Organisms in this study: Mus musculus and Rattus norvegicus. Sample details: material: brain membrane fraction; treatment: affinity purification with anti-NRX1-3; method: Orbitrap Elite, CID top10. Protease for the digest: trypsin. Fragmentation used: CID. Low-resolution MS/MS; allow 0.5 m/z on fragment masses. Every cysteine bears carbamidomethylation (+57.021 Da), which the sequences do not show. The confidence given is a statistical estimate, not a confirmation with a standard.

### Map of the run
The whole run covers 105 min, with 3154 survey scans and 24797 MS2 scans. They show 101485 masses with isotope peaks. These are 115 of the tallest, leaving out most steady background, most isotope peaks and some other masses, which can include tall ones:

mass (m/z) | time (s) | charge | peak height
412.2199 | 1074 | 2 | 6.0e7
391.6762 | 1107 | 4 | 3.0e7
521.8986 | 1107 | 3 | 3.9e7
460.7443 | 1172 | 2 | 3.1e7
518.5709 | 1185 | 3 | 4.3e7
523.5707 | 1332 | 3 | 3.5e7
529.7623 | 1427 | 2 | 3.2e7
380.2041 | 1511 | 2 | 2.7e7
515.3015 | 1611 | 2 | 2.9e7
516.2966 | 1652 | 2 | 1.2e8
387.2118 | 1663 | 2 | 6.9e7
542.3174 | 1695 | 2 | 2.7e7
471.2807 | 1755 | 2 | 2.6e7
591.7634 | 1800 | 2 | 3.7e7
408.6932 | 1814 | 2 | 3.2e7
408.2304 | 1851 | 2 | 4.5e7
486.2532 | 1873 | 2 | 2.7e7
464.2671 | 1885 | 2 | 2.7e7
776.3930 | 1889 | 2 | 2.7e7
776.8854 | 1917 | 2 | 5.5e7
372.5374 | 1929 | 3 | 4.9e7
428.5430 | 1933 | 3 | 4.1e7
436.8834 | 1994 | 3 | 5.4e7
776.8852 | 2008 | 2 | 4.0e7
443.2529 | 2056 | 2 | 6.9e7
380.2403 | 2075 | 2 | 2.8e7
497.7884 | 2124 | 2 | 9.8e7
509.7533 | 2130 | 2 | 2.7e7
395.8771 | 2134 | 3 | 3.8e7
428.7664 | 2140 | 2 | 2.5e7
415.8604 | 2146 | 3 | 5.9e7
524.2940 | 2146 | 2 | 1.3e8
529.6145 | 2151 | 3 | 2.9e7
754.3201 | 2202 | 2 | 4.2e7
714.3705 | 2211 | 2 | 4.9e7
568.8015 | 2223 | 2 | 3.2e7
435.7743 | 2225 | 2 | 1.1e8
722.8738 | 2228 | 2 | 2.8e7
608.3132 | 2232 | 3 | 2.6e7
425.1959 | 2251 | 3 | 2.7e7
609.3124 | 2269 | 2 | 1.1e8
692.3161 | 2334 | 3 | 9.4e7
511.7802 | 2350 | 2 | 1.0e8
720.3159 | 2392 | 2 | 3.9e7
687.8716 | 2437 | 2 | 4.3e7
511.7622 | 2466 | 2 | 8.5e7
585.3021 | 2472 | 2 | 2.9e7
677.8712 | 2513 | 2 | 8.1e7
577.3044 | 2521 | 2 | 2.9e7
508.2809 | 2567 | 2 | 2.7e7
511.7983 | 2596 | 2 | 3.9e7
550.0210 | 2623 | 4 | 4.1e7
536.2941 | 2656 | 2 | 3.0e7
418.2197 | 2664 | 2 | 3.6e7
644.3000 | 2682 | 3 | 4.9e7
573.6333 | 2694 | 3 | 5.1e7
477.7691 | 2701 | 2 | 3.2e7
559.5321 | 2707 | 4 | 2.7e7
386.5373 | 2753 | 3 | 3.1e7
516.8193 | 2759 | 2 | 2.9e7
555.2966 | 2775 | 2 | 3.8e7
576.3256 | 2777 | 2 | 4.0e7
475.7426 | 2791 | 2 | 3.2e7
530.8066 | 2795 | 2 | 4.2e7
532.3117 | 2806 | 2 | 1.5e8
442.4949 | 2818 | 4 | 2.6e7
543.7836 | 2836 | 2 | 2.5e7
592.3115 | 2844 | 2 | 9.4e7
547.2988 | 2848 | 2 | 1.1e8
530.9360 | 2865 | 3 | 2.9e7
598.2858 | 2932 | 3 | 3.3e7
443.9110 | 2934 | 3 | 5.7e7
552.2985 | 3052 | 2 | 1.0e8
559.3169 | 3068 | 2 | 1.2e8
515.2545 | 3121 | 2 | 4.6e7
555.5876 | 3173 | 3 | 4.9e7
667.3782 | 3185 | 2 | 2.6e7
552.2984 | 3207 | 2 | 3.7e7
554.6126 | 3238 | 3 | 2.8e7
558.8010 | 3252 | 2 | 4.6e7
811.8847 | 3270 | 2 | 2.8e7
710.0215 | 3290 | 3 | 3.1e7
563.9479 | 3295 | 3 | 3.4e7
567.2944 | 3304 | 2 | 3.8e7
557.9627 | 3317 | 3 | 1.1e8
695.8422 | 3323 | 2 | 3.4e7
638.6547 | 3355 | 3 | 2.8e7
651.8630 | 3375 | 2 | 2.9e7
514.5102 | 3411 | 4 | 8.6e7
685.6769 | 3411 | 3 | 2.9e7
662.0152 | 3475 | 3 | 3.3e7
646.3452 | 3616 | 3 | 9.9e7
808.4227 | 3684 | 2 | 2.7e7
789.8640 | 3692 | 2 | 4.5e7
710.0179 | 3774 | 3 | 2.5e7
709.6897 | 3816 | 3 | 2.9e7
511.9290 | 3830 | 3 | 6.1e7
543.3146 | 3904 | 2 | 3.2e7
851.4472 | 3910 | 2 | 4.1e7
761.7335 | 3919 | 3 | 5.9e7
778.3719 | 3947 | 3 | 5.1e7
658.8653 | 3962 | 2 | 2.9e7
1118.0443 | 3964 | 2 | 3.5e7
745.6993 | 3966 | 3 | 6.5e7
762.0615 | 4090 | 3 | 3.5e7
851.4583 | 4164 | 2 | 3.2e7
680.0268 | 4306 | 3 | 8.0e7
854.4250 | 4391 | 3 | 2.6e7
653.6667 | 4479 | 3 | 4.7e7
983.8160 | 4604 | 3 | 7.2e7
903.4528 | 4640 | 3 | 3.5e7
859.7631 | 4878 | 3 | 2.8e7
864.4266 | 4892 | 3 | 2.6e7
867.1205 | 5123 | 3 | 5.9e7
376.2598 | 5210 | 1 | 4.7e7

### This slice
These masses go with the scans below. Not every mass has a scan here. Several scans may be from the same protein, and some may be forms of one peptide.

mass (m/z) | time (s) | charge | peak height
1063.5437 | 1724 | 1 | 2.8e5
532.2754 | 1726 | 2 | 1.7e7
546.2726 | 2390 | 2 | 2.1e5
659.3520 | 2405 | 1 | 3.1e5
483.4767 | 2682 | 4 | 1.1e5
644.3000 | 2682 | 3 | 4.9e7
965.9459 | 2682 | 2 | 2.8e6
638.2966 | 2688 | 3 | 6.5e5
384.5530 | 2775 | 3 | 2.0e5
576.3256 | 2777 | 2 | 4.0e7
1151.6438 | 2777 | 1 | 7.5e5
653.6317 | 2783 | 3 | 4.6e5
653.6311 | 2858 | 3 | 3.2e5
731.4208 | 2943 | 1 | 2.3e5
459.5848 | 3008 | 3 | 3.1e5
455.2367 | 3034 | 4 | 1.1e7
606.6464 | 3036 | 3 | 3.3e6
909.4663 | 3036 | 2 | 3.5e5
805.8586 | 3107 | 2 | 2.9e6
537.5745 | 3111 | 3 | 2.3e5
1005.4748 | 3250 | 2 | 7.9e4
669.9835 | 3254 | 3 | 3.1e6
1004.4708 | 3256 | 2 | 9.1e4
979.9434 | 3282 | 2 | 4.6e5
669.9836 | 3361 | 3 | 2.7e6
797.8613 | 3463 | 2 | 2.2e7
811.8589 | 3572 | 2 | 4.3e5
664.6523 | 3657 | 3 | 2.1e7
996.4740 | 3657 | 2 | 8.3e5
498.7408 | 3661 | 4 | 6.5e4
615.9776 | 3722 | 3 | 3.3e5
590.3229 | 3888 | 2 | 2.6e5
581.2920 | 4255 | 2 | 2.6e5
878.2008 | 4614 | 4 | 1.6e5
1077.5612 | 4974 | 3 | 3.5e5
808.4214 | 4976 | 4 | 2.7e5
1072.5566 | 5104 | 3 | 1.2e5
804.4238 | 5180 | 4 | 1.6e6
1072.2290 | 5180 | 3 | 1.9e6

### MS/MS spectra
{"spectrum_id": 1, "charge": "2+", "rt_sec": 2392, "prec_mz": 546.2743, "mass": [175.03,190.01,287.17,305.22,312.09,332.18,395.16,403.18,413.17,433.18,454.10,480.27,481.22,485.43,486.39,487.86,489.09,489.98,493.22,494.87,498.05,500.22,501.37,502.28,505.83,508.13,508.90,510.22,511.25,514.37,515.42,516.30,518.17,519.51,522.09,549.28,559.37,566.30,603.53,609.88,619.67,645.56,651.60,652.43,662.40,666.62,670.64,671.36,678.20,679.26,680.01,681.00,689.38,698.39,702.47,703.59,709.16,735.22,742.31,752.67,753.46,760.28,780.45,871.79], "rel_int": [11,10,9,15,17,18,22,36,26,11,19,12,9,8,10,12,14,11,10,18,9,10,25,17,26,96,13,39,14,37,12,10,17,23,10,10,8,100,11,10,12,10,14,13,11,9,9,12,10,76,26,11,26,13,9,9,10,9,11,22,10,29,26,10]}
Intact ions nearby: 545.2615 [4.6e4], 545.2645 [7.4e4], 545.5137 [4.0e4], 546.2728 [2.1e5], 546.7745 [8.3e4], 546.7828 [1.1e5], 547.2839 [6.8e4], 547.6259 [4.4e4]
Marked peaks: 332.18 -> y3 +GQK; 403.18 -> y4 +A; 566.30 -> y5 +Y; 679.26 -> y6 +L; 780.45 -> y7 +T; 312.09 -> b3 +[Formyl]-GPE; 413.17 -> b4 +T; 689.38 -> b6 +LY; 760.28 -> b7 +A; 549.28 -> y5-NH3; 395.16 -> b4-H2O; 508.13 -> b5-H2O; 742.31 -> b7-H2O
Potential peptides:
1. [Formyl]-GPETLYAGQK: probable, 85%
Protein: Neurexin-3 (Nrxn3, Q6P9K9)

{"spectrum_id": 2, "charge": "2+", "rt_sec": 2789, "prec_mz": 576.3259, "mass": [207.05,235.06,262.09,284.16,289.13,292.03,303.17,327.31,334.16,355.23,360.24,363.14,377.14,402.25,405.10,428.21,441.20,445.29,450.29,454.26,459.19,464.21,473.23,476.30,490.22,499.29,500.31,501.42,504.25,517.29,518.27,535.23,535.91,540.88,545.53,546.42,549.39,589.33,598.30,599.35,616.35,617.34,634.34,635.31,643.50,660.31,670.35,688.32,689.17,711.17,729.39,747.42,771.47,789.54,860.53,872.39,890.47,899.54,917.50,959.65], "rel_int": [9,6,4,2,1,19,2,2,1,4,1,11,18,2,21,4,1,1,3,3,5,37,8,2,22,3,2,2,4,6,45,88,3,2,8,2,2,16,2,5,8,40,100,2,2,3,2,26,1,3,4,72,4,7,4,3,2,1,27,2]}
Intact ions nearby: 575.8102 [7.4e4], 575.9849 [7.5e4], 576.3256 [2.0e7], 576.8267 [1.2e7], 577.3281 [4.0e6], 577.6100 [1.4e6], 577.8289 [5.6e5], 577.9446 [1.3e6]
Marked peaks: 262.09 -> y2 +SR; 363.14 -> y3 +T; 464.21 -> y4 +T; 535.23 -> y5 +A; 634.34 -> y6 +V; 747.42 -> y7 +L; 860.53 -> y8 +L; 917.50 -> y9 +G; 459.19 -> y9 2+; 235.06 -> b2 +AY; 292.03 -> b3 +G; 405.10 -> b4 +L; 518.27 -> b5 +L; 617.34 -> b6 +V; 688.32 -> b7 +A; 789.54 -> b8 +T; 890.47 -> b9 +T; 517.29 -> y5-H2O; 616.35 -> y6-H2O; 729.39 -> y7-H2O; 599.35 -> b6-H2O; 670.35 -> b7-H2O; 771.47 -> b8-H2O; 872.39 -> b9-H2O; 207.05 -> a2; 377.14 -> a4; 490.22 -> a5; 589.33 -> a6; 635.31 -> y6 iso1; 689.17 -> b7 iso1
Potential peptides:
1. AYGLLVATTSR: secure, 99%
Protein: Neurexin-3 (Nrxn3, Q6P9K9)

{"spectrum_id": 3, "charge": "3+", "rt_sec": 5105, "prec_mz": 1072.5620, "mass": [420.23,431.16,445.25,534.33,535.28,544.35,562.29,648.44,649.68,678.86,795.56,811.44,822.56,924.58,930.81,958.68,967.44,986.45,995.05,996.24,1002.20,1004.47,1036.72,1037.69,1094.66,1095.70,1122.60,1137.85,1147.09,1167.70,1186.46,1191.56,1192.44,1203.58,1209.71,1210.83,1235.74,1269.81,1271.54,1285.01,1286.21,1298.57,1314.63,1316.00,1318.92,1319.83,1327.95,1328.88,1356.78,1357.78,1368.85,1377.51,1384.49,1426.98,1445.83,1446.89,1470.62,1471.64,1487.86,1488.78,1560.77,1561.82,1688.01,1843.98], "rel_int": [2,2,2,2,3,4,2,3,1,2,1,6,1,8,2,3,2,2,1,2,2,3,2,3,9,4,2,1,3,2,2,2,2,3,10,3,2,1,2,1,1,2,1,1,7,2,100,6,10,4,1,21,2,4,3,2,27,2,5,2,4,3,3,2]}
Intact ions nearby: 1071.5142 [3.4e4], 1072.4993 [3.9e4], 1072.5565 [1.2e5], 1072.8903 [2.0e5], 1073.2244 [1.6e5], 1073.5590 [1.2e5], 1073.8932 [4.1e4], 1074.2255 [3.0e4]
Marked peaks: 535.28 -> y4; 648.44 -> y5 +I; 811.44 -> y6 +Y; 924.58 -> y7 +L; 1037.69 -> y8 +L; 1094.66 -> y9 +G; 1209.71 -> y10 +N[Deamidated]; 1356.78 -> y11 +F; 678.86 -> y11 2+; 1487.86 -> y12 +M; 1688.01 -> y14 +SL; 1327.95 -> y23 2+; 1377.51 -> y24 2+ +V; 1426.98 -> y25 2+ +V; 1470.62 -> y26 2+ +S; 562.29 -> b5; 1318.92 -> y23-H2O 2+; 445.25 -> b4-H2O; 544.35 -> b5-H2O; 1095.70 -> y9 iso1; 1210.83 -> y10 iso1; 1357.78 -> y11 iso1; 1488.78 -> y12 iso1
Potential peptides:
1. YISVVPSSFIGHLQSLMFN[Deamidated]GLLYIDLCK: probable, 95%
Protein: Neurexin-3 (Nrxn3, Q6P9K9)

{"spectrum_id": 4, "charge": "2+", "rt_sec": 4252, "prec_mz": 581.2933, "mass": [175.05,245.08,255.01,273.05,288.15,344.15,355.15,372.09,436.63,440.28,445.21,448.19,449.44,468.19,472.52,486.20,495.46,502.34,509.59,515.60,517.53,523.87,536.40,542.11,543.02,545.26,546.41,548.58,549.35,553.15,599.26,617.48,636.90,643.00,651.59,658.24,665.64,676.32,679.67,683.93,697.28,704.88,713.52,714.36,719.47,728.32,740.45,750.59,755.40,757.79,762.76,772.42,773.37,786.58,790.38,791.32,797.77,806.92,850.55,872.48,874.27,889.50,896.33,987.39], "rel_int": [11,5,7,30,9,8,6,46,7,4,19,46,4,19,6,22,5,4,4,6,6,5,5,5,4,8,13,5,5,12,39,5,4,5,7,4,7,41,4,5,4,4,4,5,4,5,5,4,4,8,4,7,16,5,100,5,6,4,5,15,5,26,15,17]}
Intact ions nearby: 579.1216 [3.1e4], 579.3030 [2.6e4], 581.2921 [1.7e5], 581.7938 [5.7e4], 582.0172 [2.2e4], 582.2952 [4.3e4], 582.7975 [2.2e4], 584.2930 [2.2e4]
Marked peaks: 175.05 -> y1 +R; 288.15 -> y2 +I; 448.19 -> y3 +C; 676.32 -> y5 +LD; 790.38 -> y6 +N; 889.50 -> y7 +V; 445.21 -> y7 2+; 273.05 -> b2 +[Formyl]-LM; 372.09 -> b3 +V; 486.20 -> b4 +N; 599.26 -> b5 +L; 714.36 -> b6 +D; 874.27 -> b7 +C; 987.39 -> b8 +I; 545.26 -> y4-H2O; 658.24 -> y5-H2O; 772.42 -> y6-H2O; 773.37 -> y6-NH3; 255.01 -> b2-H2O; 468.19 -> b4-H2O; 697.28 -> b6-NH3; 245.08 -> a2; 344.15 -> a3; 791.32 -> y6 iso1
Potential peptides:
1. [Formyl]-LMVNLDCIR: probable, 90%
Protein: Neurexin-3 (Nrxn3, Q6P9K9)

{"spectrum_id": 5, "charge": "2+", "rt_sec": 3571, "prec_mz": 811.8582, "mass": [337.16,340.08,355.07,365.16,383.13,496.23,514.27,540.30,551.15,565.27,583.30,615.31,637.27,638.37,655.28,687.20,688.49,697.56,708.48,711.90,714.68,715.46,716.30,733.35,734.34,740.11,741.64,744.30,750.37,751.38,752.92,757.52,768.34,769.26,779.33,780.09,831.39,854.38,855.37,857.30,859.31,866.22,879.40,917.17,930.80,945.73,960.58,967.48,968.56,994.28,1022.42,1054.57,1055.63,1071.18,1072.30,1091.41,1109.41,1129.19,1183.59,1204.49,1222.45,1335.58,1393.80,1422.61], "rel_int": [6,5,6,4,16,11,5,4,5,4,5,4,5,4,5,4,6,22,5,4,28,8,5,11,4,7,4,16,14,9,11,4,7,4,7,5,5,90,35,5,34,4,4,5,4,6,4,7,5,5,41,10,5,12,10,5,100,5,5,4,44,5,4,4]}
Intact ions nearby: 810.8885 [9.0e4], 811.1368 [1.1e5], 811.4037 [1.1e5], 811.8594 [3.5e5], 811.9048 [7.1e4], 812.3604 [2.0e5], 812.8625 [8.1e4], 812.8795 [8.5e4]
Marked peaks: 687.20 -> y5; 744.30 -> y6 +G; 859.31 -> y7 +D; 1022.42 -> y8 +Y; 1109.41 -> y9 +S; 1222.45 -> y10 +L; 1335.58 -> y11 +I; 1422.61 -> y12 +S; 711.90 -> y12 2+; 514.27 -> b5; 879.40 -> b8 +SYD; 1091.41 -> y9-H2O; 1204.49 -> y10-H2O; 383.13 -> b4-H2O; 496.23 -> b5-H2O; 583.30 -> b6-H2O
Potential peptides:
1. EASILSYDGS[Formyl]MYMK: favoured, 80%
Protein: Neurexin-3 (Nrxn3, Q6P9K9), if the peptide is right

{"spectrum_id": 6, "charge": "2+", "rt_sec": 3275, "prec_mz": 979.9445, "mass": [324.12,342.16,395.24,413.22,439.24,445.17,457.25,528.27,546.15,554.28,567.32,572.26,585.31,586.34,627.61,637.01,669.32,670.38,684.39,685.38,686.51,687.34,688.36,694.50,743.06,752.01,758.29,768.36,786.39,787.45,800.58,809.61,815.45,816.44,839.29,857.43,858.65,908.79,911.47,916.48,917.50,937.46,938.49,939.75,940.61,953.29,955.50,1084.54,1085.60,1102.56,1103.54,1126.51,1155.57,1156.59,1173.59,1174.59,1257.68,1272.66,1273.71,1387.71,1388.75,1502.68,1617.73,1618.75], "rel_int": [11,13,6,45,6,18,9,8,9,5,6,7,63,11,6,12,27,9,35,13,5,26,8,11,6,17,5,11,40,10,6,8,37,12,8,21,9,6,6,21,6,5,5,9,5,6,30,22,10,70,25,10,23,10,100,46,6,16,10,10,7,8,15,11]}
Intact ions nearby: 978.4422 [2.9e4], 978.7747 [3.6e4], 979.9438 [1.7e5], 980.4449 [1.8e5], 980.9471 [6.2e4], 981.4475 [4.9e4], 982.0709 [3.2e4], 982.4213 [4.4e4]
Marked peaks: 413.22 -> y3 +HTR; 528.27 -> y4 +D; 585.31 -> y5 +G; 684.39 -> y6 +V; 815.45 -> y7 +M; 916.48 -> y8 +T; 1102.56 -> y10 +EG; 1173.59 -> y11 +A; 1272.66 -> y12 +V; 637.01 -> y12 2+; 1387.71 -> y13 +D; 694.50 -> y13 2+; 1502.68 -> y14 +D; 752.01 -> y14 2+; 1617.73 -> y15 +D; 809.61 -> y15 2+; 342.16 -> b3 +LT[Formyl]V; 457.25 -> b4 +D; 572.26 -> b5 +D; 687.34 -> b6 +D; 786.39 -> b7 +V; 857.43 -> b8 +A; 395.24 -> y3-H2O; 567.32 -> y5-H2O; 955.50 -> y9-H2O; 1084.54 -> y10-H2O; 1155.57 -> y11-H2O; 743.06 -> y14-H2O 2+; 800.58 -> y15-H2O 2+; 324.12 -> b3-H2O; 439.24 -> b4-H2O; 554.28 -> b5-H2O; 669.32 -> b6-H2O; 768.36 -> b7-H2O; 839.29 -> b8-H2O; 1126.51 -> b11-H2O; 1257.68 -> b12-H2O; 758.29 -> a7; 586.34 -> y5 iso1; 670.38 -> b6-H2O iso1; 685.38 -> y6 iso1; 688.36 -> b6 iso1; 787.45 -> b7 iso1; 816.44 -> y7 iso1; 917.50 -> y8 iso1; 1085.60 -> y10-H2O iso1; 1103.54 -> y10 iso1; 1174.59 -> y11 iso1; 1273.71 -> y12 iso1; 1388.75 -> y13 iso1; 1618.75 -> y15 iso1
Potential peptides:
1. LT[Formyl]VDDDVAEGTMVGDHTR: uncertain, 55%
2. [Formyl]-LTVDDDVAEGTMVGDHTR: outside chance, 25%
Same sequence; the site is what is uncertain.
Protein: Neurexin-3 (Nrxn3, Q6P9K9)

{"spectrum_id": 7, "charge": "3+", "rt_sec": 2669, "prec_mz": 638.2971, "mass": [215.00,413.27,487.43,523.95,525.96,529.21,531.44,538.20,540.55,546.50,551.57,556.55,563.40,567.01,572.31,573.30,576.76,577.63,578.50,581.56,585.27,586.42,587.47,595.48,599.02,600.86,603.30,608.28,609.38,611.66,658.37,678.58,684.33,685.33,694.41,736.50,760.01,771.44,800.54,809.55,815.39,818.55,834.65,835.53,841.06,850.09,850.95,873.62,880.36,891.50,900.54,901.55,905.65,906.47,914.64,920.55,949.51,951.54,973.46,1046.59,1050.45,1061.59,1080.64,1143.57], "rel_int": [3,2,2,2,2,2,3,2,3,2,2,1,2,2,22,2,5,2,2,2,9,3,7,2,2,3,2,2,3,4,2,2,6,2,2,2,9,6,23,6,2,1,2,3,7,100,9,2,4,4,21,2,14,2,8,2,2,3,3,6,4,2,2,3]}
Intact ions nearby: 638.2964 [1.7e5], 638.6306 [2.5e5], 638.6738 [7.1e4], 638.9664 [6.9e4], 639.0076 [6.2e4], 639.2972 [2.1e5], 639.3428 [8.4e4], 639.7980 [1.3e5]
Marked peaks: 585.27 -> y5; 973.46 -> y9; 587.47 -> y11 2+ +AE; 694.41 -> y13 2+ +DV; 800.54 -> y15 2+ +DD[Dehydrated]; 850.09 -> y16 2+ +V; 900.54 -> y17 2+ +T; 215.00 -> b2 +LT; 586.42 -> y5 iso1
Potential peptides:
1. LTVDD[Dehydrated]DVAEGTMVGDHTR: outside chance, 30%
2. LTVD[Dehydrated]DDVAEGTMVGDHTR: outside chance, 30%
3. LTVDDD[Dehydrated]VAEGTMVGDHTR: outside chance, 25%
Same sequence; the site is what is uncertain.
Protein: Neurexin-3 (Nrxn3, Q6P9K9)

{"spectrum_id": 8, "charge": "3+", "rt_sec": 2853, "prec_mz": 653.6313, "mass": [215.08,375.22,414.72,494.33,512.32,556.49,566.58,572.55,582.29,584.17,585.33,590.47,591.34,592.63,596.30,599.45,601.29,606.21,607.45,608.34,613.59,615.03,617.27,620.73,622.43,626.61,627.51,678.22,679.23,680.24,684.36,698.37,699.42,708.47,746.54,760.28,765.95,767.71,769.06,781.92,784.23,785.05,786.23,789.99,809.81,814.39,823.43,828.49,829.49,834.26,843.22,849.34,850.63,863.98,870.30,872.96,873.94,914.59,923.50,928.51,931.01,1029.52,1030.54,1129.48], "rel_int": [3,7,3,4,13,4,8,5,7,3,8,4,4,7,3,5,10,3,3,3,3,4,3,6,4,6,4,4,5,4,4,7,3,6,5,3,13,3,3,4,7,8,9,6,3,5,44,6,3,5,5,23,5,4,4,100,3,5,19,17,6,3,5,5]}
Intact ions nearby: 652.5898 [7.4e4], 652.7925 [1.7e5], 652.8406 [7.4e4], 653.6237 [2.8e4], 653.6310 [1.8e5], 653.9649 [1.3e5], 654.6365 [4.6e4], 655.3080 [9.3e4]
Marked peaks: 601.29 -> y11 2+; 708.47 -> y13 2+ +DV; 765.95 -> y14 2+ +D; 823.43 -> y15 2+ +D; 872.96 -> y16 2+ +V; 923.50 -> y17 2+ +T; 215.08 -> b2 +LT; 828.49 -> b16 2+
Potential peptides:
1. LTVDDDVAEGTMVGDHT[Formyl]R: uncertain, 50%
2. LTVDDDVAEGT[Formyl]MVGDHTR: outside chance, 35%
Same sequence; the site is what is uncertain.
Protein: Neurexin-3 (Nrxn3, Q6P9K9)

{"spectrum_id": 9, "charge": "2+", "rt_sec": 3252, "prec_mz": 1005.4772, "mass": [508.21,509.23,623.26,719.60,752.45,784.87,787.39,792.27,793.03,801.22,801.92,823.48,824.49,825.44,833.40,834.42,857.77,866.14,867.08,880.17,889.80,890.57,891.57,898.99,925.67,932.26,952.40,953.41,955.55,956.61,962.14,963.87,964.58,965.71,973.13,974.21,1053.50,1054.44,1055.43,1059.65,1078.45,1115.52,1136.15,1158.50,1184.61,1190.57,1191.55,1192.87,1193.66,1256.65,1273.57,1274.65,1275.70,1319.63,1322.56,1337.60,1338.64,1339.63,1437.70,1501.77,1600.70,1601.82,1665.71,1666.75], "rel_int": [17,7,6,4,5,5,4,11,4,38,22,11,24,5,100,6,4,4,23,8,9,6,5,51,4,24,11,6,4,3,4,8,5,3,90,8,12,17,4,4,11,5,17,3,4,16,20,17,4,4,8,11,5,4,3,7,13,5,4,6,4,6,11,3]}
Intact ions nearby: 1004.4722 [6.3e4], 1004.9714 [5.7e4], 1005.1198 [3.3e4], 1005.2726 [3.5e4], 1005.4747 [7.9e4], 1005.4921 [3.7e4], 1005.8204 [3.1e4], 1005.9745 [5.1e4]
Marked peaks: 508.21 -> y4; 623.26 -> y5 +D; 752.45 -> y6 +E; 823.48 -> y7 +A; 952.40 -> y8 +E; 1053.50 -> y9 +T; 1190.57 -> y10 +H; 1337.60 -> y11 +M[Oxidation]; 955.55 -> b8; 1256.65 -> b11 +TEA; 1319.63 -> y11-H2O; 509.23 -> y4 iso1; 953.41 -> y8 iso1; 956.61 -> b8 iso1
Potential peptides:
1. VIMPMVM[Oxidation]HTEAEDVSFR via the M+2 peak: favoured, 80%
2. VIM[Oxidation]PMVMHTEAEDVSFR via the M+2 peak: outside chance, 5%
Same sequence; the site is what is uncertain.
Protein: Neurexin-3 (Nrxn3, Q6P9K9)

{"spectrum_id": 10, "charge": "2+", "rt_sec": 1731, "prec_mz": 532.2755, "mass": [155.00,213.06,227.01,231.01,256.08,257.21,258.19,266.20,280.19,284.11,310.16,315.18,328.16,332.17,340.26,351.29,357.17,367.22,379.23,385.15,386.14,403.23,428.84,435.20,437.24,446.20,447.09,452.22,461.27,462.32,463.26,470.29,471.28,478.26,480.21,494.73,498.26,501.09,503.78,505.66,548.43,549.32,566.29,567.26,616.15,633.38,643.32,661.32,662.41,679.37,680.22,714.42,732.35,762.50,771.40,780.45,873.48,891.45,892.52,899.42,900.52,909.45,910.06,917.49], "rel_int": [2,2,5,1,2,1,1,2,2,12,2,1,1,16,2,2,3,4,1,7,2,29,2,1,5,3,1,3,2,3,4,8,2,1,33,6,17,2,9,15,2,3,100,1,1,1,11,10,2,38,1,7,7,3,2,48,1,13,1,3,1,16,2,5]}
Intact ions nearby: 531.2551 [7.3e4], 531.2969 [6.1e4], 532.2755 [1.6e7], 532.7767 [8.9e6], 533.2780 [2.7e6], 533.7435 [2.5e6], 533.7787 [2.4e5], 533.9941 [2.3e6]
Compared with scan 1, this peptide measures about 28.00 Da lighter. The peaks in common include that scan's y3, y4, y5, y6 and y7. Moved by the same mass: scan 1's b3 to 284.11, b4 to 385.15, b6 to 661.32, b7 to 732.35.
Marked peaks: 332.17 -> y3 +GQK; 403.23 -> y4 +A; 566.29 -> y5 +Y; 679.37 -> y6 +L; 780.45 -> y7 +T; 909.45 -> y8 +E; 503.78 -> y9 2+ +P; 155.00 -> b2 +GP; 284.11 -> b3 +E; 385.15 -> b4 +T; 498.26 -> b5 +L; 661.32 -> b6 +Y; 732.35 -> b7 +A; 917.49 -> b9 +GQ; 549.32 -> y5-NH3; 762.50 -> y7-H2O; 891.45 -> y8-H2O; 367.22 -> b4-H2O; 480.21 -> b5-H2O; 643.32 -> b6-H2O; 714.42 -> b7-H2O; 771.40 -> b8-H2O; 899.42 -> b9-H2O; 256.08 -> a3; 357.17 -> a4; 470.29 -> a5; 567.26 -> y5 iso1; 680.22 -> y6 iso1; 900.52 -> b9-H2O iso1
Potential peptides:
1. GPETLYAGQK: secure, 99%
Protein: Neurexin-3 (Nrxn3, Q6P9K9)

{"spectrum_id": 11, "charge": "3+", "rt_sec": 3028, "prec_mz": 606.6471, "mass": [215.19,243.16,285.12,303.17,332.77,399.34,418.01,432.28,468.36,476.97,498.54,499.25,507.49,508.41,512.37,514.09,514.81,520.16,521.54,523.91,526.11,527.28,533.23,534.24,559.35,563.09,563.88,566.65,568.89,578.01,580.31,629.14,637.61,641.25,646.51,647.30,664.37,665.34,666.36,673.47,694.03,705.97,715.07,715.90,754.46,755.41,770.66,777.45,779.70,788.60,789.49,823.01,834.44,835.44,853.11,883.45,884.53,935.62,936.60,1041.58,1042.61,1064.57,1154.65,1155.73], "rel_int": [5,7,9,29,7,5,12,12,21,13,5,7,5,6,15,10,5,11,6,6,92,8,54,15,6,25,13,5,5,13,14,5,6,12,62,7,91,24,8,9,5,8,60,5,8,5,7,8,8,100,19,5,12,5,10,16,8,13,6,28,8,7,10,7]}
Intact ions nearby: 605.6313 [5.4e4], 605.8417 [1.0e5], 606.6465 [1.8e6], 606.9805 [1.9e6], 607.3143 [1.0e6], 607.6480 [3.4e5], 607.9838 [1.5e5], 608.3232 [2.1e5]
Marked peaks: 303.17 -> y2 +KR; 432.28 -> y3 +E; 533.23 -> y4 +T; 664.37 -> y5 +M; 332.77 -> y5 2+; 777.45 -> y6 +I; 834.44 -> y7 +G; 418.01 -> y7 2+; 935.62 -> y8 +T; 468.36 -> y8 2+; 1064.57 -> y9 +E; 646.51 -> y11 2+ +NI; 715.07 -> y12 2+ +H; 476.97 -> y12 3+; 788.60 -> y13 2+ +F; 526.11 -> y13 3+; 853.11 -> y14 2+ +E; 243.16 -> b2 +LE; 641.25 -> b5 +FHN; 754.46 -> b6 +I; 883.45 -> b7 +E; 1041.58 -> b9 +TG; 521.54 -> b9 2+; 1154.65 -> b10 +I; 578.01 -> b10 2+; 694.03 -> b12 2+ +MT; 285.12 -> y2-H2O; 523.91 -> y9-H2O 2+; 580.31 -> y10-H2O 2+; 705.97 -> y12-H2O 2+; 512.37 -> b9-H2O 2+; 215.19 -> a2; 499.25 -> a4; 534.24 -> y4 iso1; 665.34 -> y5 iso1; 755.41 -> b6 iso1; 835.44 -> y7 iso1; 884.53 -> b7 iso1; 936.60 -> y8 iso1; 1042.61 -> b9 iso1; 1155.73 -> b10 iso1
Potential peptides:
1. LEFHNIETGIMTEKR: secure, 99%
Protein: Neurexin-3 (Nrxn3, Q6P9K9)

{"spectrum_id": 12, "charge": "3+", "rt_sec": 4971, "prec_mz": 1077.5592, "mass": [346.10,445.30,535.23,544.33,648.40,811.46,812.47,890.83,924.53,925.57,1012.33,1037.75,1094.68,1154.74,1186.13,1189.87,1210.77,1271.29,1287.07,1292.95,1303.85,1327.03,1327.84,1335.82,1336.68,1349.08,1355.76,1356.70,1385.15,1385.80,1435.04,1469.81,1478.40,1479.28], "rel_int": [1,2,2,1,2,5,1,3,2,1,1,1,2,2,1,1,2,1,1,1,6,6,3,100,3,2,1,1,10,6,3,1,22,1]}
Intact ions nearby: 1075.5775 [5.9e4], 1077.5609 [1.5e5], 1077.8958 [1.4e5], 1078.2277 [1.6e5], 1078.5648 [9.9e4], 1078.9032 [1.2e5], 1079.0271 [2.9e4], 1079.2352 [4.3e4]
Relative to scan 3, this peptide measures about 14.99 Da heavier. Recurring here: that scan's y4, y5, y6, y7 and y9. Shifted by that mass, divided by the ion's charge: scan 3's y24 2+ to 1385.15.
Marked peaks: 535.23 -> y4; 648.40 -> y5 +I; 811.46 -> y6 +Y; 924.53 -> y7 +L; 1094.68 -> y9 +GL; 1355.76 -> y11 +FN; 890.83 -> y23 3+; 1385.15 -> y24 2+ +V; 812.47 -> y6 iso1; 925.57 -> y7 iso1; 1356.70 -> y11 iso1
Potential peptides:
1. YISVVPSSFIGHLQSLM[Oxidation]FNGLLYIDLCK: probable, 90%
Protein: Neurexin-3 (Nrxn3, Q6P9K9)

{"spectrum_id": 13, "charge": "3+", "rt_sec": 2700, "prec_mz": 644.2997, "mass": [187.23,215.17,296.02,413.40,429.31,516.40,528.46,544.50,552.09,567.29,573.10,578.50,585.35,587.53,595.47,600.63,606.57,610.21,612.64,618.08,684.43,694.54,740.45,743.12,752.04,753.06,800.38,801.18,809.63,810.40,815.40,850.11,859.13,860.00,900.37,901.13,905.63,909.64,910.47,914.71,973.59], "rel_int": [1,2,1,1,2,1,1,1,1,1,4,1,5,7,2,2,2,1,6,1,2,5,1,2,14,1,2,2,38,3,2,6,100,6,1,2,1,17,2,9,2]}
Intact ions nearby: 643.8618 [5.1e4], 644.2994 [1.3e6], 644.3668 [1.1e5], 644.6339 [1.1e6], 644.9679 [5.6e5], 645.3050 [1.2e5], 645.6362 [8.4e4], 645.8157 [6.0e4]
Marked peaks: 585.35 -> y5; 684.43 -> y6 +V; 973.59 -> y9 +GTM; 587.53 -> y11 2+ +AE; 694.54 -> y13 2+ +DV; 752.04 -> y14 2+ +D; 809.63 -> y15 2+ +D; 859.13 -> y16 2+ +V; 573.10 -> y16 3+; 909.64 -> y17 2+ +T; 850.11 -> y16-H2O 2+
Potential peptides:
1. LTVDDDVAEGTMVGDHTR: secure, 99%
Protein: Neurexin-3 (Nrxn3, Q6P9K9)

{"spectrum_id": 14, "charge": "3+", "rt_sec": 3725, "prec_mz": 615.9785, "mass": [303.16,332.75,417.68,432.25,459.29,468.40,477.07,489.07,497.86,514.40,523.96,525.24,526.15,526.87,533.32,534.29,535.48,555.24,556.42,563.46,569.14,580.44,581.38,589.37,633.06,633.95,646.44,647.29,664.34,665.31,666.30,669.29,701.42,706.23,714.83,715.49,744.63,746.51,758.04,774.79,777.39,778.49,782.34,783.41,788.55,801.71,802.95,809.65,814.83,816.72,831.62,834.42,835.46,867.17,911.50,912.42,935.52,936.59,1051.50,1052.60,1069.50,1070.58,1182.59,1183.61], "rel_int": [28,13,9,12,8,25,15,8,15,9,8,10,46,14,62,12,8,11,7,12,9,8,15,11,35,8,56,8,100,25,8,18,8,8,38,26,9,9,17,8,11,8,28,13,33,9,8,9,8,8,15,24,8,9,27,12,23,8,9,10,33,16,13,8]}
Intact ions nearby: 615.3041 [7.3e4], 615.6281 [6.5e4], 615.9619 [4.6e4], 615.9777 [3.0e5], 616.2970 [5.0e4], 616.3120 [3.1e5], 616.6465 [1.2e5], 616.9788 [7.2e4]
Compared with scan 11, this peptide measures about 27.99 Da heavier. Recurring here: that scan's y6, y7, y7 2+, y8, y8 2+, y11 2+, y12 2+ and y13 2+. Moved by the same mass: that scan's b5 to 669.29, b6 to 782.34, b7 to 911.50, b9 to 1069.50, b10 to 1182.59.
Marked peaks: 303.16 -> y2 +KR; 432.25 -> y3 +E; 533.32 -> y4 +T; 664.34 -> y5 +M; 332.75 -> y5 2+; 777.39 -> y6 +I; 834.42 -> y7 +G; 417.68 -> y7 2+; 935.52 -> y8 +T; 468.40 -> y8 2+; 589.37 -> y10 2+ +IE; 646.44 -> y11 2+ +N; 714.83 -> y12 2+ +H; 788.55 -> y13 2+ +F; 555.24 -> b4; 669.29 -> b5 +N; 782.34 -> b6 +I; 911.50 -> b7 +E; 1069.50 -> b9 +TG; 1182.59 -> b10 +I; 459.29 -> y8-H2O 2+; 523.96 -> y9-H2O 2+; 580.44 -> y10-H2O 2+; 497.86 -> b8-H2O 2+; 1051.50 -> b9-H2O; 526.15 -> y13 3+ or b9-H2O 2+; 534.29 -> y4 iso1; 665.31 -> y5 iso1; 783.41 -> b6 iso1; 835.46 -> y7 iso1; 912.42 -> b7 iso1; 936.59 -> y8 iso1; 1070.58 -> b9 iso1; 1183.61 -> b10 iso1
Potential peptides:
1. [Formyl]-LEFHNIETGIMTEKR: probable, 85%
Protein: Neurexin-3 (Nrxn3, Q6P9K9)

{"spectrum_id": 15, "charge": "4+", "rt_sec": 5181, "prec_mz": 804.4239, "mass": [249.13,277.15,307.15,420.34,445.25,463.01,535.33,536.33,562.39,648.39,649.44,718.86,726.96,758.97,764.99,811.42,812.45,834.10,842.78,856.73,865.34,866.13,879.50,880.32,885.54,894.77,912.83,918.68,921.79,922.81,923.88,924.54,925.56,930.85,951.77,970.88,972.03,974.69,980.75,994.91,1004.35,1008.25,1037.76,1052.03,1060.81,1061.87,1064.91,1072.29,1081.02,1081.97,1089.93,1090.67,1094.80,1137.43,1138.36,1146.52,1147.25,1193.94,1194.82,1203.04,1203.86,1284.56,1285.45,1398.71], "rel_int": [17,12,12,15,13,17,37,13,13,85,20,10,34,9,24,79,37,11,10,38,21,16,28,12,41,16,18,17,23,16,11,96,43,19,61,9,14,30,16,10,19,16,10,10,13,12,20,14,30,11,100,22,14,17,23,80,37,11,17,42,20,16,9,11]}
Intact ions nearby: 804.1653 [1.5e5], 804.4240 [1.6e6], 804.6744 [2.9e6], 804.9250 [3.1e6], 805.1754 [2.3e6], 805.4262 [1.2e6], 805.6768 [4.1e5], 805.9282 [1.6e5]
Against scan 3, the neutral mass is about 1.00 Da lighter. Shared peaks include that scan's b5, y4, y5, y6, y7, y8 and y9.
Marked peaks: 307.15 -> y2 +CK; 420.34 -> y3 +L; 535.33 -> y4 +D; 648.39 -> y5 +I; 811.42 -> y6 +Y; 924.54 -> y7 +L; 1037.76 -> y8 +L; 1094.80 -> y9 +G; 885.54 -> y23 3+; 277.15 -> b2 +YI; 562.39 -> b5 +SVV; 764.99 -> b14 2+; 865.34 -> b16 2+ +SL; 930.85 -> b17 2+ +M; 1004.35 -> b18 2+ +F; 1089.93 -> b20 2+ +NG; 1146.52 -> b21 2+ +L; 1203.04 -> b22 2+ +L; 1284.56 -> b23 2+ +Y; 1398.71 -> b25 2+ +ID; 445.25 -> b4-H2O; 249.13 -> a2; 536.33 -> y4 iso1; 649.44 -> y5 iso1; 812.45 -> y6 iso1; 925.56 -> y7 iso1
Potential peptides:
1. YISVVPSSFIGHLQSLMFNGLLYIDLCK: secure, 99%
Protein: Neurexin-3 (Nrxn3, Q6P9K9)

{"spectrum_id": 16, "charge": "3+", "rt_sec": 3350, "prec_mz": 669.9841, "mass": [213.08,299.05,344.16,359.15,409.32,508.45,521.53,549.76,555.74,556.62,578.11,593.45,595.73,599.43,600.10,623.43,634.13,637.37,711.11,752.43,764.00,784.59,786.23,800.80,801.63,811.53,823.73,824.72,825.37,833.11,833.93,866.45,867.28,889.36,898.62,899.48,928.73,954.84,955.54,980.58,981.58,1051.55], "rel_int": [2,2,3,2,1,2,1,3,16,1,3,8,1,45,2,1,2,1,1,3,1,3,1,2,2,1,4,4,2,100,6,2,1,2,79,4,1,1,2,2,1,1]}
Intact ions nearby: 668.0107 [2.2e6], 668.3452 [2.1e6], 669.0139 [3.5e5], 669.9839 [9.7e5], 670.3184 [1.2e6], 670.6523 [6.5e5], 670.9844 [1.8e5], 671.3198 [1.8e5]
Marked peaks: 752.43 -> y6; 784.59 -> y13 2+; 833.11 -> y14 2+ +P; 555.74 -> y14 3+; 898.62 -> y15 2+ +M; 599.43 -> y15 3+; 213.08 -> b2 +VI; 344.16 -> b3 +M; 955.54 -> b8; 593.45 -> b10 2+ +TE
Potential peptides:
1. VIMPM[Oxidation]VMHTEAEDVSFR: favoured, 75%
2. VIMPMVM[Oxidation]HTEAEDVSFR: outside chance, 20%
Same sequence; the site is what is uncertain.
Protein: Neurexin-3 (Nrxn3, Q6P9K9)

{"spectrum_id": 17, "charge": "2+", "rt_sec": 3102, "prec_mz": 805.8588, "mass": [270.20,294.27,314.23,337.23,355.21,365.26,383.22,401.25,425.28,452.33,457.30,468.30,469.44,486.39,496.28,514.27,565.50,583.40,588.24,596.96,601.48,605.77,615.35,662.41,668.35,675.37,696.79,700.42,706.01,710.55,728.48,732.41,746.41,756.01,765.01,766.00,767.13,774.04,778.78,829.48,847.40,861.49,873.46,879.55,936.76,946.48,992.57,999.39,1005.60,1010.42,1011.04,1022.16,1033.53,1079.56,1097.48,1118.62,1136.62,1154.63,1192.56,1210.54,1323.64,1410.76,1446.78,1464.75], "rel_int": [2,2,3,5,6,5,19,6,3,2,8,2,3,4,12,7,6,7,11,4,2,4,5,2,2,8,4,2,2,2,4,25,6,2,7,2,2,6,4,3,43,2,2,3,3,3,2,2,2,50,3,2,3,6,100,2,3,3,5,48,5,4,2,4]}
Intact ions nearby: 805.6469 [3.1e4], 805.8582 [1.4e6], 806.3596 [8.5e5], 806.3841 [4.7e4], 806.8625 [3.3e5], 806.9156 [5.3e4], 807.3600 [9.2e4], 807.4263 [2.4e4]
Marked peaks: 294.27 -> y2 +M[Oxidation]K; 457.30 -> y3 +Y; 588.24 -> y4 +M; 675.37 -> y5 +S; 732.41 -> y6 +G; 847.40 -> y7 +D; 1010.42 -> y8 +Y; 1097.48 -> y9 +S; 1210.54 -> y10 +L; 605.77 -> y10 2+; 1323.64 -> y11 +I; 662.41 -> y11 2+; 1410.76 -> y12 +S; 706.01 -> y12 2+; 401.25 -> b4; 514.27 -> b5 +L; 601.48 -> b6 +S; 879.55 -> b8 +YD; 1154.63 -> b11 +GSM; 1079.56 -> y9-H2O; 1192.56 -> y10-H2O; 270.20 -> b3-H2O; 383.22 -> b4-H2O; 496.28 -> b5-H2O; 583.40 -> b6-H2O; 746.41 -> b7-H2O; 861.49 -> b8-H2O; 1005.60 -> b10-H2O; 1136.62 -> b11-H2O; 1446.78 -> b13-H2O; 486.39 -> a5
Potential peptides:
1. EASILSYDGSMYM[Oxidation]K: secure, 98%
Protein: Neurexin-3 (Nrxn3, Q6P9K9)

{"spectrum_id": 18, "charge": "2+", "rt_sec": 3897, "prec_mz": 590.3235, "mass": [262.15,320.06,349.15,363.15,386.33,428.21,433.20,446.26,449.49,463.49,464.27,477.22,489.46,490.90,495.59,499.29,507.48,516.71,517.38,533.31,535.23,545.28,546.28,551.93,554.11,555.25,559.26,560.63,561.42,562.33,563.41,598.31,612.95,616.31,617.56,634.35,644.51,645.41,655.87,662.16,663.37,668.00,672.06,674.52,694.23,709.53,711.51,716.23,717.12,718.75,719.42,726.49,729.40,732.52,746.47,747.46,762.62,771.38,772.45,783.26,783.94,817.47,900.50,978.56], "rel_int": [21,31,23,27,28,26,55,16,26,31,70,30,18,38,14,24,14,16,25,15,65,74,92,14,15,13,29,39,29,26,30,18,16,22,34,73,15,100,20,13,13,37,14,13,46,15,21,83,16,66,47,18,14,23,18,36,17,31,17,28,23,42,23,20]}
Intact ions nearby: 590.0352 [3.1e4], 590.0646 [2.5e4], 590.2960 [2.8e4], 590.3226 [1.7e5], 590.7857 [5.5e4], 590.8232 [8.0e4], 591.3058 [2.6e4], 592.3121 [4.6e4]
Relative to scan 2, the neutral mass is about 28.00 Da heavier. Shared peaks include that scan's y2, y3, y4, y5, y6 and y7. Moved by the same mass: that scan's b3 to 320.06, b4 to 433.20, b5 to 546.28, b6 to 645.41, b8 to 817.47.
Marked peaks: 262.15 -> y2 +SR; 363.15 -> y3 +T; 464.27 -> y4 +T; 535.23 -> y5 +A; 634.35 -> y6 +V; 747.46 -> y7 +L; 320.06 -> b3 +[Formyl]-AYG; 433.20 -> b4 +L; 546.28 -> b5 +L; 645.41 -> b6 +V; 817.47 -> b8 +AT; 446.26 -> y4-H2O; 616.31 -> y6-H2O; 729.40 -> y7-H2O; 900.50 -> b9-H2O or y9-NH3
Potential peptides:
1. [Formyl]-AYGLLVATTSR: probable, 90%
Protein: Neurexin-3 (Nrxn3, Q6P9K9)

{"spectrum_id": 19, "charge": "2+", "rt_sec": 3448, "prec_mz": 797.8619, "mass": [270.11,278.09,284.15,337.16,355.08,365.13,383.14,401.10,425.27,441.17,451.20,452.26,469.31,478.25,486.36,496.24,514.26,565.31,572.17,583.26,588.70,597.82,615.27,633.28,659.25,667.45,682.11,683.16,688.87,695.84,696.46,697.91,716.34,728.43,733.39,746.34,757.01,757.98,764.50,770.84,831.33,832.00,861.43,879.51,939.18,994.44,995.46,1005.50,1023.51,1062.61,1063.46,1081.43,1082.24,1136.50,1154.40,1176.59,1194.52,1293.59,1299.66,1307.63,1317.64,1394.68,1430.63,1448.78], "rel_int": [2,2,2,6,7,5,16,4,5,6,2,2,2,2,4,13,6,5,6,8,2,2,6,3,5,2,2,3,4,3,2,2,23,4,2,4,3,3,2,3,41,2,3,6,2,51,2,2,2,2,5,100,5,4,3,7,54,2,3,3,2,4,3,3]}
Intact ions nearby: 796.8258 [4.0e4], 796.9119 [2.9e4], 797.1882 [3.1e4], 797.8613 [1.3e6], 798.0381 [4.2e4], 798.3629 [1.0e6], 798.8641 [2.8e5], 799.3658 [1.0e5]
Marked peaks: 278.09 -> y2 +MK; 441.17 -> y3 +Y; 572.17 -> y4 +M; 659.25 -> y5 +S; 716.34 -> y6 +G; 831.33 -> y7 +D; 994.44 -> y8 +Y; 1081.43 -> y9 +S; 1194.52 -> y10 +L; 1293.59 -> y11 +V; 1394.68 -> y12 +T; 697.91 -> y12 2+; 733.39 -> y13 2+ +A; 401.10 -> b4; 514.26 -> b5 +L; 764.50 -> b7 +SY; 879.51 -> b8 +D; 1023.51 -> b10 +GS; 1154.40 -> b11 +M; 1317.64 -> b12 +Y; 1063.46 -> y9-H2O; 1176.59 -> y10-H2O; 284.15 -> b3-H2O; 383.14 -> b4-H2O; 496.24 -> b5-H2O; 583.26 -> b6-H2O; 746.34 -> b7-H2O; 861.43 -> b8-H2O; 1005.50 -> b10-H2O; 1136.50 -> b11-H2O; 1299.66 -> b12-H2O; 1430.63 -> b13-H2O; 486.36 -> a5; 1082.24 -> y9 iso1
Potential peptides:
1. EATVLSYDGSMYMK: uncertain, 45%
2. EASILSYDGSMYMK: uncertain, 45%
Another sequence also explains some of the peaks.
Protein: Neurexin-2 (Nrxn2, E9Q7X7), if the peptide is right

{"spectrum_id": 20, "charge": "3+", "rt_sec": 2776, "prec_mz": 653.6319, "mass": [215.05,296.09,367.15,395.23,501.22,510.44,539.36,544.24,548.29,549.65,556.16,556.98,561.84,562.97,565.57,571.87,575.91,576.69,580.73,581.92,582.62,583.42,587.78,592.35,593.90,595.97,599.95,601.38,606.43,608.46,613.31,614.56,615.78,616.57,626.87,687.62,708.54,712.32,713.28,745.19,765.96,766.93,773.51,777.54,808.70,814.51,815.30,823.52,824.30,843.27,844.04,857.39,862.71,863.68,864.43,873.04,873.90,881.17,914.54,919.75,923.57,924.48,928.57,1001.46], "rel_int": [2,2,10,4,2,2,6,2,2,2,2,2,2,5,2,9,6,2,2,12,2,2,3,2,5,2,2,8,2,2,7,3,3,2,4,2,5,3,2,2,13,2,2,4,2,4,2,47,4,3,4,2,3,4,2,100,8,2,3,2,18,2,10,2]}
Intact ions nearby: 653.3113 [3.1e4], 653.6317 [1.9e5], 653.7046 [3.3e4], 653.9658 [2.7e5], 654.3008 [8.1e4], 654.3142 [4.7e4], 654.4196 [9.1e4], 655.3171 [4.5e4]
Compared with scan 13, this peptide measures about 28.00 Da heavier. Moved by the same mass, divided by the ion's charge: scan 13's y5 to 613.31, y6 to 712.32, y9 to 1001.46, y11 2+ to 601.38, y13 2+ to 708.54.
Marked peaks: 613.31 -> y5; 712.32 -> y6 +V; 843.27 -> y7 +M; 1001.46 -> y9 +GT; 501.22 -> y9 2+; 601.38 -> y11 2+ +AE; 708.54 -> y13 2+ +DV; 765.96 -> y14 2+ +D; 823.52 -> y15 2+ +D; 873.04 -> y16 2+ +V; 923.57 -> y17 2+ +T; 215.05 -> b2 +LT; 544.24 -> b5 +VDD
Potential peptides:
1. LTVDDDVAEGTMVGDHT[Formyl]R: favoured, 80%
Protein: Neurexin-3 (Nrxn3, Q6P9K9), if the peptide is right

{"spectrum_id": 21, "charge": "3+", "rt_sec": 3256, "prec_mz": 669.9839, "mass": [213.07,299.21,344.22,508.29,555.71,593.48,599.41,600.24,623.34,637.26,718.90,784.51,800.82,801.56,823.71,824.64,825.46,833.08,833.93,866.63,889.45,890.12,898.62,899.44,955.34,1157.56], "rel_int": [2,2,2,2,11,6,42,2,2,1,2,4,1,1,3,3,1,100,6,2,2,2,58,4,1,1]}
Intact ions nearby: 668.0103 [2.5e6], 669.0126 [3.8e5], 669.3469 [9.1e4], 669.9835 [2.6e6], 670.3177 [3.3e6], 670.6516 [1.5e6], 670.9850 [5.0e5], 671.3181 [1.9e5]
Marked peaks: 508.29 -> y4; 623.34 -> y5 +D; 784.51 -> y13 2+; 833.08 -> y14 2+ +P; 555.71 -> y14 3+; 898.62 -> y15 2+ +M; 599.41 -> y15 3+; 213.07 -> b2 +VI; 344.22 -> b3 +M; 889.45 -> y15-H2O 2+
Potential peptides:
1. VIMPMVM[Oxidation]HTEAEDVSFR: probable, 85%
2. VIMPM[Oxidation]VMHTEAEDVSFR: outside chance, 15%
Same sequence; the site is what is uncertain.
Protein: Neurexin-3 (Nrxn3, Q6P9K9)

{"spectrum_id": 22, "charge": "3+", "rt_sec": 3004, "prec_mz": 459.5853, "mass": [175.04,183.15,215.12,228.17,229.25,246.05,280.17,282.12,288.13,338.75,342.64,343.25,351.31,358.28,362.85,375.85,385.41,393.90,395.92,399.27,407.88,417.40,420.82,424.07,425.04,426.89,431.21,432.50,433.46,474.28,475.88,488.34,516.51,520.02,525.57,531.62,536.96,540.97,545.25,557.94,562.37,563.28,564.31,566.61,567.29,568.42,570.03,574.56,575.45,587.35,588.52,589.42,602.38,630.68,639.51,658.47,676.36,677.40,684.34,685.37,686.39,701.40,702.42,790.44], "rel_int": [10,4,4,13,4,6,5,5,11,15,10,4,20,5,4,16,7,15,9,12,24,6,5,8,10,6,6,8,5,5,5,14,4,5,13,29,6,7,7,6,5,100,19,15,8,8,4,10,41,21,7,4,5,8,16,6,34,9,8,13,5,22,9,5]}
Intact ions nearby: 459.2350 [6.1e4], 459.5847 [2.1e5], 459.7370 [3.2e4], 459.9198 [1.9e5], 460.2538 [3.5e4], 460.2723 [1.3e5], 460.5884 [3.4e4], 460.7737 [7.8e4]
Compared with scan 4, this peptide measures about 215.16 Da heavier. The peaks in common include scan 4's y1, y2, y5 and y6. Moved by the same mass: scan 4's b2 to 488.34 (b4 here), b3 to 587.35 (b5 here), b4 to 701.40 (b6 here).
Marked peaks: 175.04 -> y1 +R; 288.13 -> y2 +I; 563.28 -> y4 +DC; 282.12 -> y4 2+; 676.36 -> y5 +L; 338.75 -> y5 2+; 790.44 -> y6 +N; 395.92 -> y6 2+; 575.45 -> y9 2+ +LM[Oxidation]V; 639.51 -> y10 2+ +K; 228.17 -> b2 +VK; 488.34 -> b4 +LM[Oxidation]; 587.35 -> b5 +V; 701.40 -> b6 +N; 351.31 -> b6 2+; 407.88 -> b7 2+ +L; 431.21 -> y3-NH3; 564.31 -> y4 iso1; 588.52 -> b5 iso1; 677.40 -> y5 iso1; 702.42 -> b6 iso1
Potential peptides:
1. VKLM[Oxidation]VNLDCIR: secure, 99%
Protein: Neurexin-3 (Nrxn3, Q6P9K9)

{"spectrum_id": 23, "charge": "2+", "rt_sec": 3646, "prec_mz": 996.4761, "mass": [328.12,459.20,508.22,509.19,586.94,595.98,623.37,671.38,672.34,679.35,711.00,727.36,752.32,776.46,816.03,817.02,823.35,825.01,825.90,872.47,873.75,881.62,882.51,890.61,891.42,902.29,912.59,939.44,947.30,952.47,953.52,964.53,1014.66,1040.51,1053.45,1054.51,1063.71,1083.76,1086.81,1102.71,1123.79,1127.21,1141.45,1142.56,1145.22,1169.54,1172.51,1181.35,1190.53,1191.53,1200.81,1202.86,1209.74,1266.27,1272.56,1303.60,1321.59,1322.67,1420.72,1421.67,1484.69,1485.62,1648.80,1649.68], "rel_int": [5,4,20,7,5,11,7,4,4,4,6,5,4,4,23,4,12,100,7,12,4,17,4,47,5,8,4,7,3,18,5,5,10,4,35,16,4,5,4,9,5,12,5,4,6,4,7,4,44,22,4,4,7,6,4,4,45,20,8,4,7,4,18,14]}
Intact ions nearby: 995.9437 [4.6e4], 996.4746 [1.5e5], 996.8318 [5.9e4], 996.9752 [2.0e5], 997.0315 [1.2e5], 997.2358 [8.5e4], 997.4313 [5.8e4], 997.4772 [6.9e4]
Against scan 21, the neutral mass is about 15.99 Da lighter. Shared peaks include that scan's y4 and y5. Moved by the same mass, divided by the ion's charge: scan 21's y13 2+ to 776.46, y14 2+ to 825.01, y15 2+ to 890.61.
Marked peaks: 508.22 -> y4; 623.37 -> y5 +D; 752.32 -> y6 +E; 823.35 -> y7 +A; 952.47 -> y8 +E; 1053.45 -> y9 +T; 1190.53 -> y10 +H; 595.98 -> y10 2+; 1321.59 -> y11 +M; 1420.72 -> y12 +V; 711.00 -> y12 2+; 776.46 -> y13 2+ +M; 1648.80 -> y14 +P; 825.01 -> y14 2+; 890.61 -> y15 2+ +M; 671.38 -> b6; 939.44 -> b8 +MH; 1040.51 -> b9 +T; 1169.54 -> b10 +E; 1484.69 -> b13 +AED; 1172.51 -> y10-H2O; 1303.60 -> y11-H2O; 816.03 -> y14-H2O 2+; 881.62 -> y15-H2O 2+; 509.19 -> y4 iso1; 953.52 -> y8 iso1; 1054.51 -> y9 iso1; 1191.53 -> y10 iso1; 1322.67 -> y11 iso1; 1421.67 -> y12 iso1; 1485.62 -> b13 iso1; 1649.68 -> y14 iso1
Potential peptides:
1. VIMPMVMHTEAEDVSFR: secure, 99%
Protein: Neurexin-3 (Nrxn3, Q6P9K9)

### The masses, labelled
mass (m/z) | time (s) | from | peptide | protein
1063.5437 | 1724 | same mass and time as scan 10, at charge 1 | GPETLYAGQK | Nrxn3
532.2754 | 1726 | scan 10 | GPETLYAGQK | Nrxn3
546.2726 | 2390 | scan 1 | [Formyl]-GPETLYAGQK | Nrxn3
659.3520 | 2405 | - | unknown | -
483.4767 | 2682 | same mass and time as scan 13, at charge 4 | LTVDDDVAEGTMVGDHTR | Nrxn3
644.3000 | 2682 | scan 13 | LTVDDDVAEGTMVGDHTR | Nrxn3
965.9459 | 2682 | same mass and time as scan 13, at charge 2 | LTVDDDVAEGTMVGDHTR | Nrxn3
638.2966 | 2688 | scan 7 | LTVDD[Dehydrated]DVAEGTMVGDHTR (site uncertain) | Nrxn3
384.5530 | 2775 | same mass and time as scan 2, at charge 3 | AYGLLVATTSR | Nrxn3
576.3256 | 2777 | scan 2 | AYGLLVATTSR | Nrxn3
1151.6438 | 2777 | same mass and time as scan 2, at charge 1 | AYGLLVATTSR | Nrxn3
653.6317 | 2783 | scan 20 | LTVDDDVAEGTMVGDHT[Formyl]R (uncertain) | Nrxn3, if the peptide is right
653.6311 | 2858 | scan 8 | LTVDDDVAEGTMVGDHT[Formyl]R (site uncertain) | Nrxn3
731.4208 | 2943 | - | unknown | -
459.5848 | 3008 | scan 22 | VKLM[Oxidation]VNLDCIR | Nrxn3
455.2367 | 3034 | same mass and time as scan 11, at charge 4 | LEFHNIETGIMTEKR | Nrxn3
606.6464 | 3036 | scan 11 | LEFHNIETGIMTEKR | Nrxn3
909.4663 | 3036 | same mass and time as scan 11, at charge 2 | LEFHNIETGIMTEKR | Nrxn3
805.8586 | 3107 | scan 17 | EASILSYDGSMYM[Oxidation]K | Nrxn3
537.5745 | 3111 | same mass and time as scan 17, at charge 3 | EASILSYDGSMYM[Oxidation]K | Nrxn3
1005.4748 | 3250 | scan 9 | VIMPMVM[Oxidation]HTEAEDVSFR via the M+2 peak (site uncertain) | Nrxn3
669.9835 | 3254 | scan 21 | VIMPMVM[Oxidation]HTEAEDVSFR (site uncertain) | Nrxn3
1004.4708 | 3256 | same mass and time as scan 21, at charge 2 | VIMPMVM[Oxidation]HTEAEDVSFR (site uncertain) | Nrxn3
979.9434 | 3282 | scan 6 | LT[Formyl]VDDDVAEGTMVGDHTR (site uncertain) | Nrxn3
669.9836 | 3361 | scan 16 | VIMPM[Oxidation]VMHTEAEDVSFR (site uncertain) | Nrxn3
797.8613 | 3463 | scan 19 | EATVLSYDGSMYMK (only a guess) | Nrxn2, if the peptide is right
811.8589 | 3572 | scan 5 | EASILSYDGS[Formyl]MYMK (uncertain) | Nrxn3, if the peptide is right
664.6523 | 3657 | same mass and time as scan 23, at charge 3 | VIMPMVMHTEAEDVSFR | Nrxn3
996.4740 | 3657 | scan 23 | VIMPMVMHTEAEDVSFR | Nrxn3
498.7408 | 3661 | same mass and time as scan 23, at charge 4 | VIMPMVMHTEAEDVSFR | Nrxn3
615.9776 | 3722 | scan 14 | [Formyl]-LEFHNIETGIMTEKR | Nrxn3
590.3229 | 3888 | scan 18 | [Formyl]-AYGLLVATTSR | Nrxn3
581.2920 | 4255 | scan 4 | [Formyl]-LMVNLDCIR | Nrxn3
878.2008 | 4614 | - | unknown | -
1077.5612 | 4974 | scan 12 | YISVVPSSFIGHLQSLM[Oxidation]FNGLLYIDLCK | Nrxn3
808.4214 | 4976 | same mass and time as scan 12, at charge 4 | YISVVPSSFIGHLQSLM[Oxidation]FNGLLYIDLCK | Nrxn3
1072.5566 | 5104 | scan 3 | YISVVPSSFIGHLQSLMFN[Deamidated]GLLYIDLCK | Nrxn3
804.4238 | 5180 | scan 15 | YISVVPSSFIGHLQSLMFNGLLYIDLCK | Nrxn3
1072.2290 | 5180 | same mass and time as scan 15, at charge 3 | YISVVPSSFIGHLQSLMFNGLLYIDLCK | Nrxn3

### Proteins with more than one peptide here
- Scans 1, 2, 3, 4, 6, 7, 8, 9, 10, 11, 12, 13, 14, 15, 16, 17, 18, 21, 22 and 23: 9 peptides of Neurexin-3 (Nrxn3, Q6P9K9). These scans cover residues 682-712, 718-728, 743-753, 761-770 and 790-850 of its 1571 residues. Scans 5 and 20 may belong here too.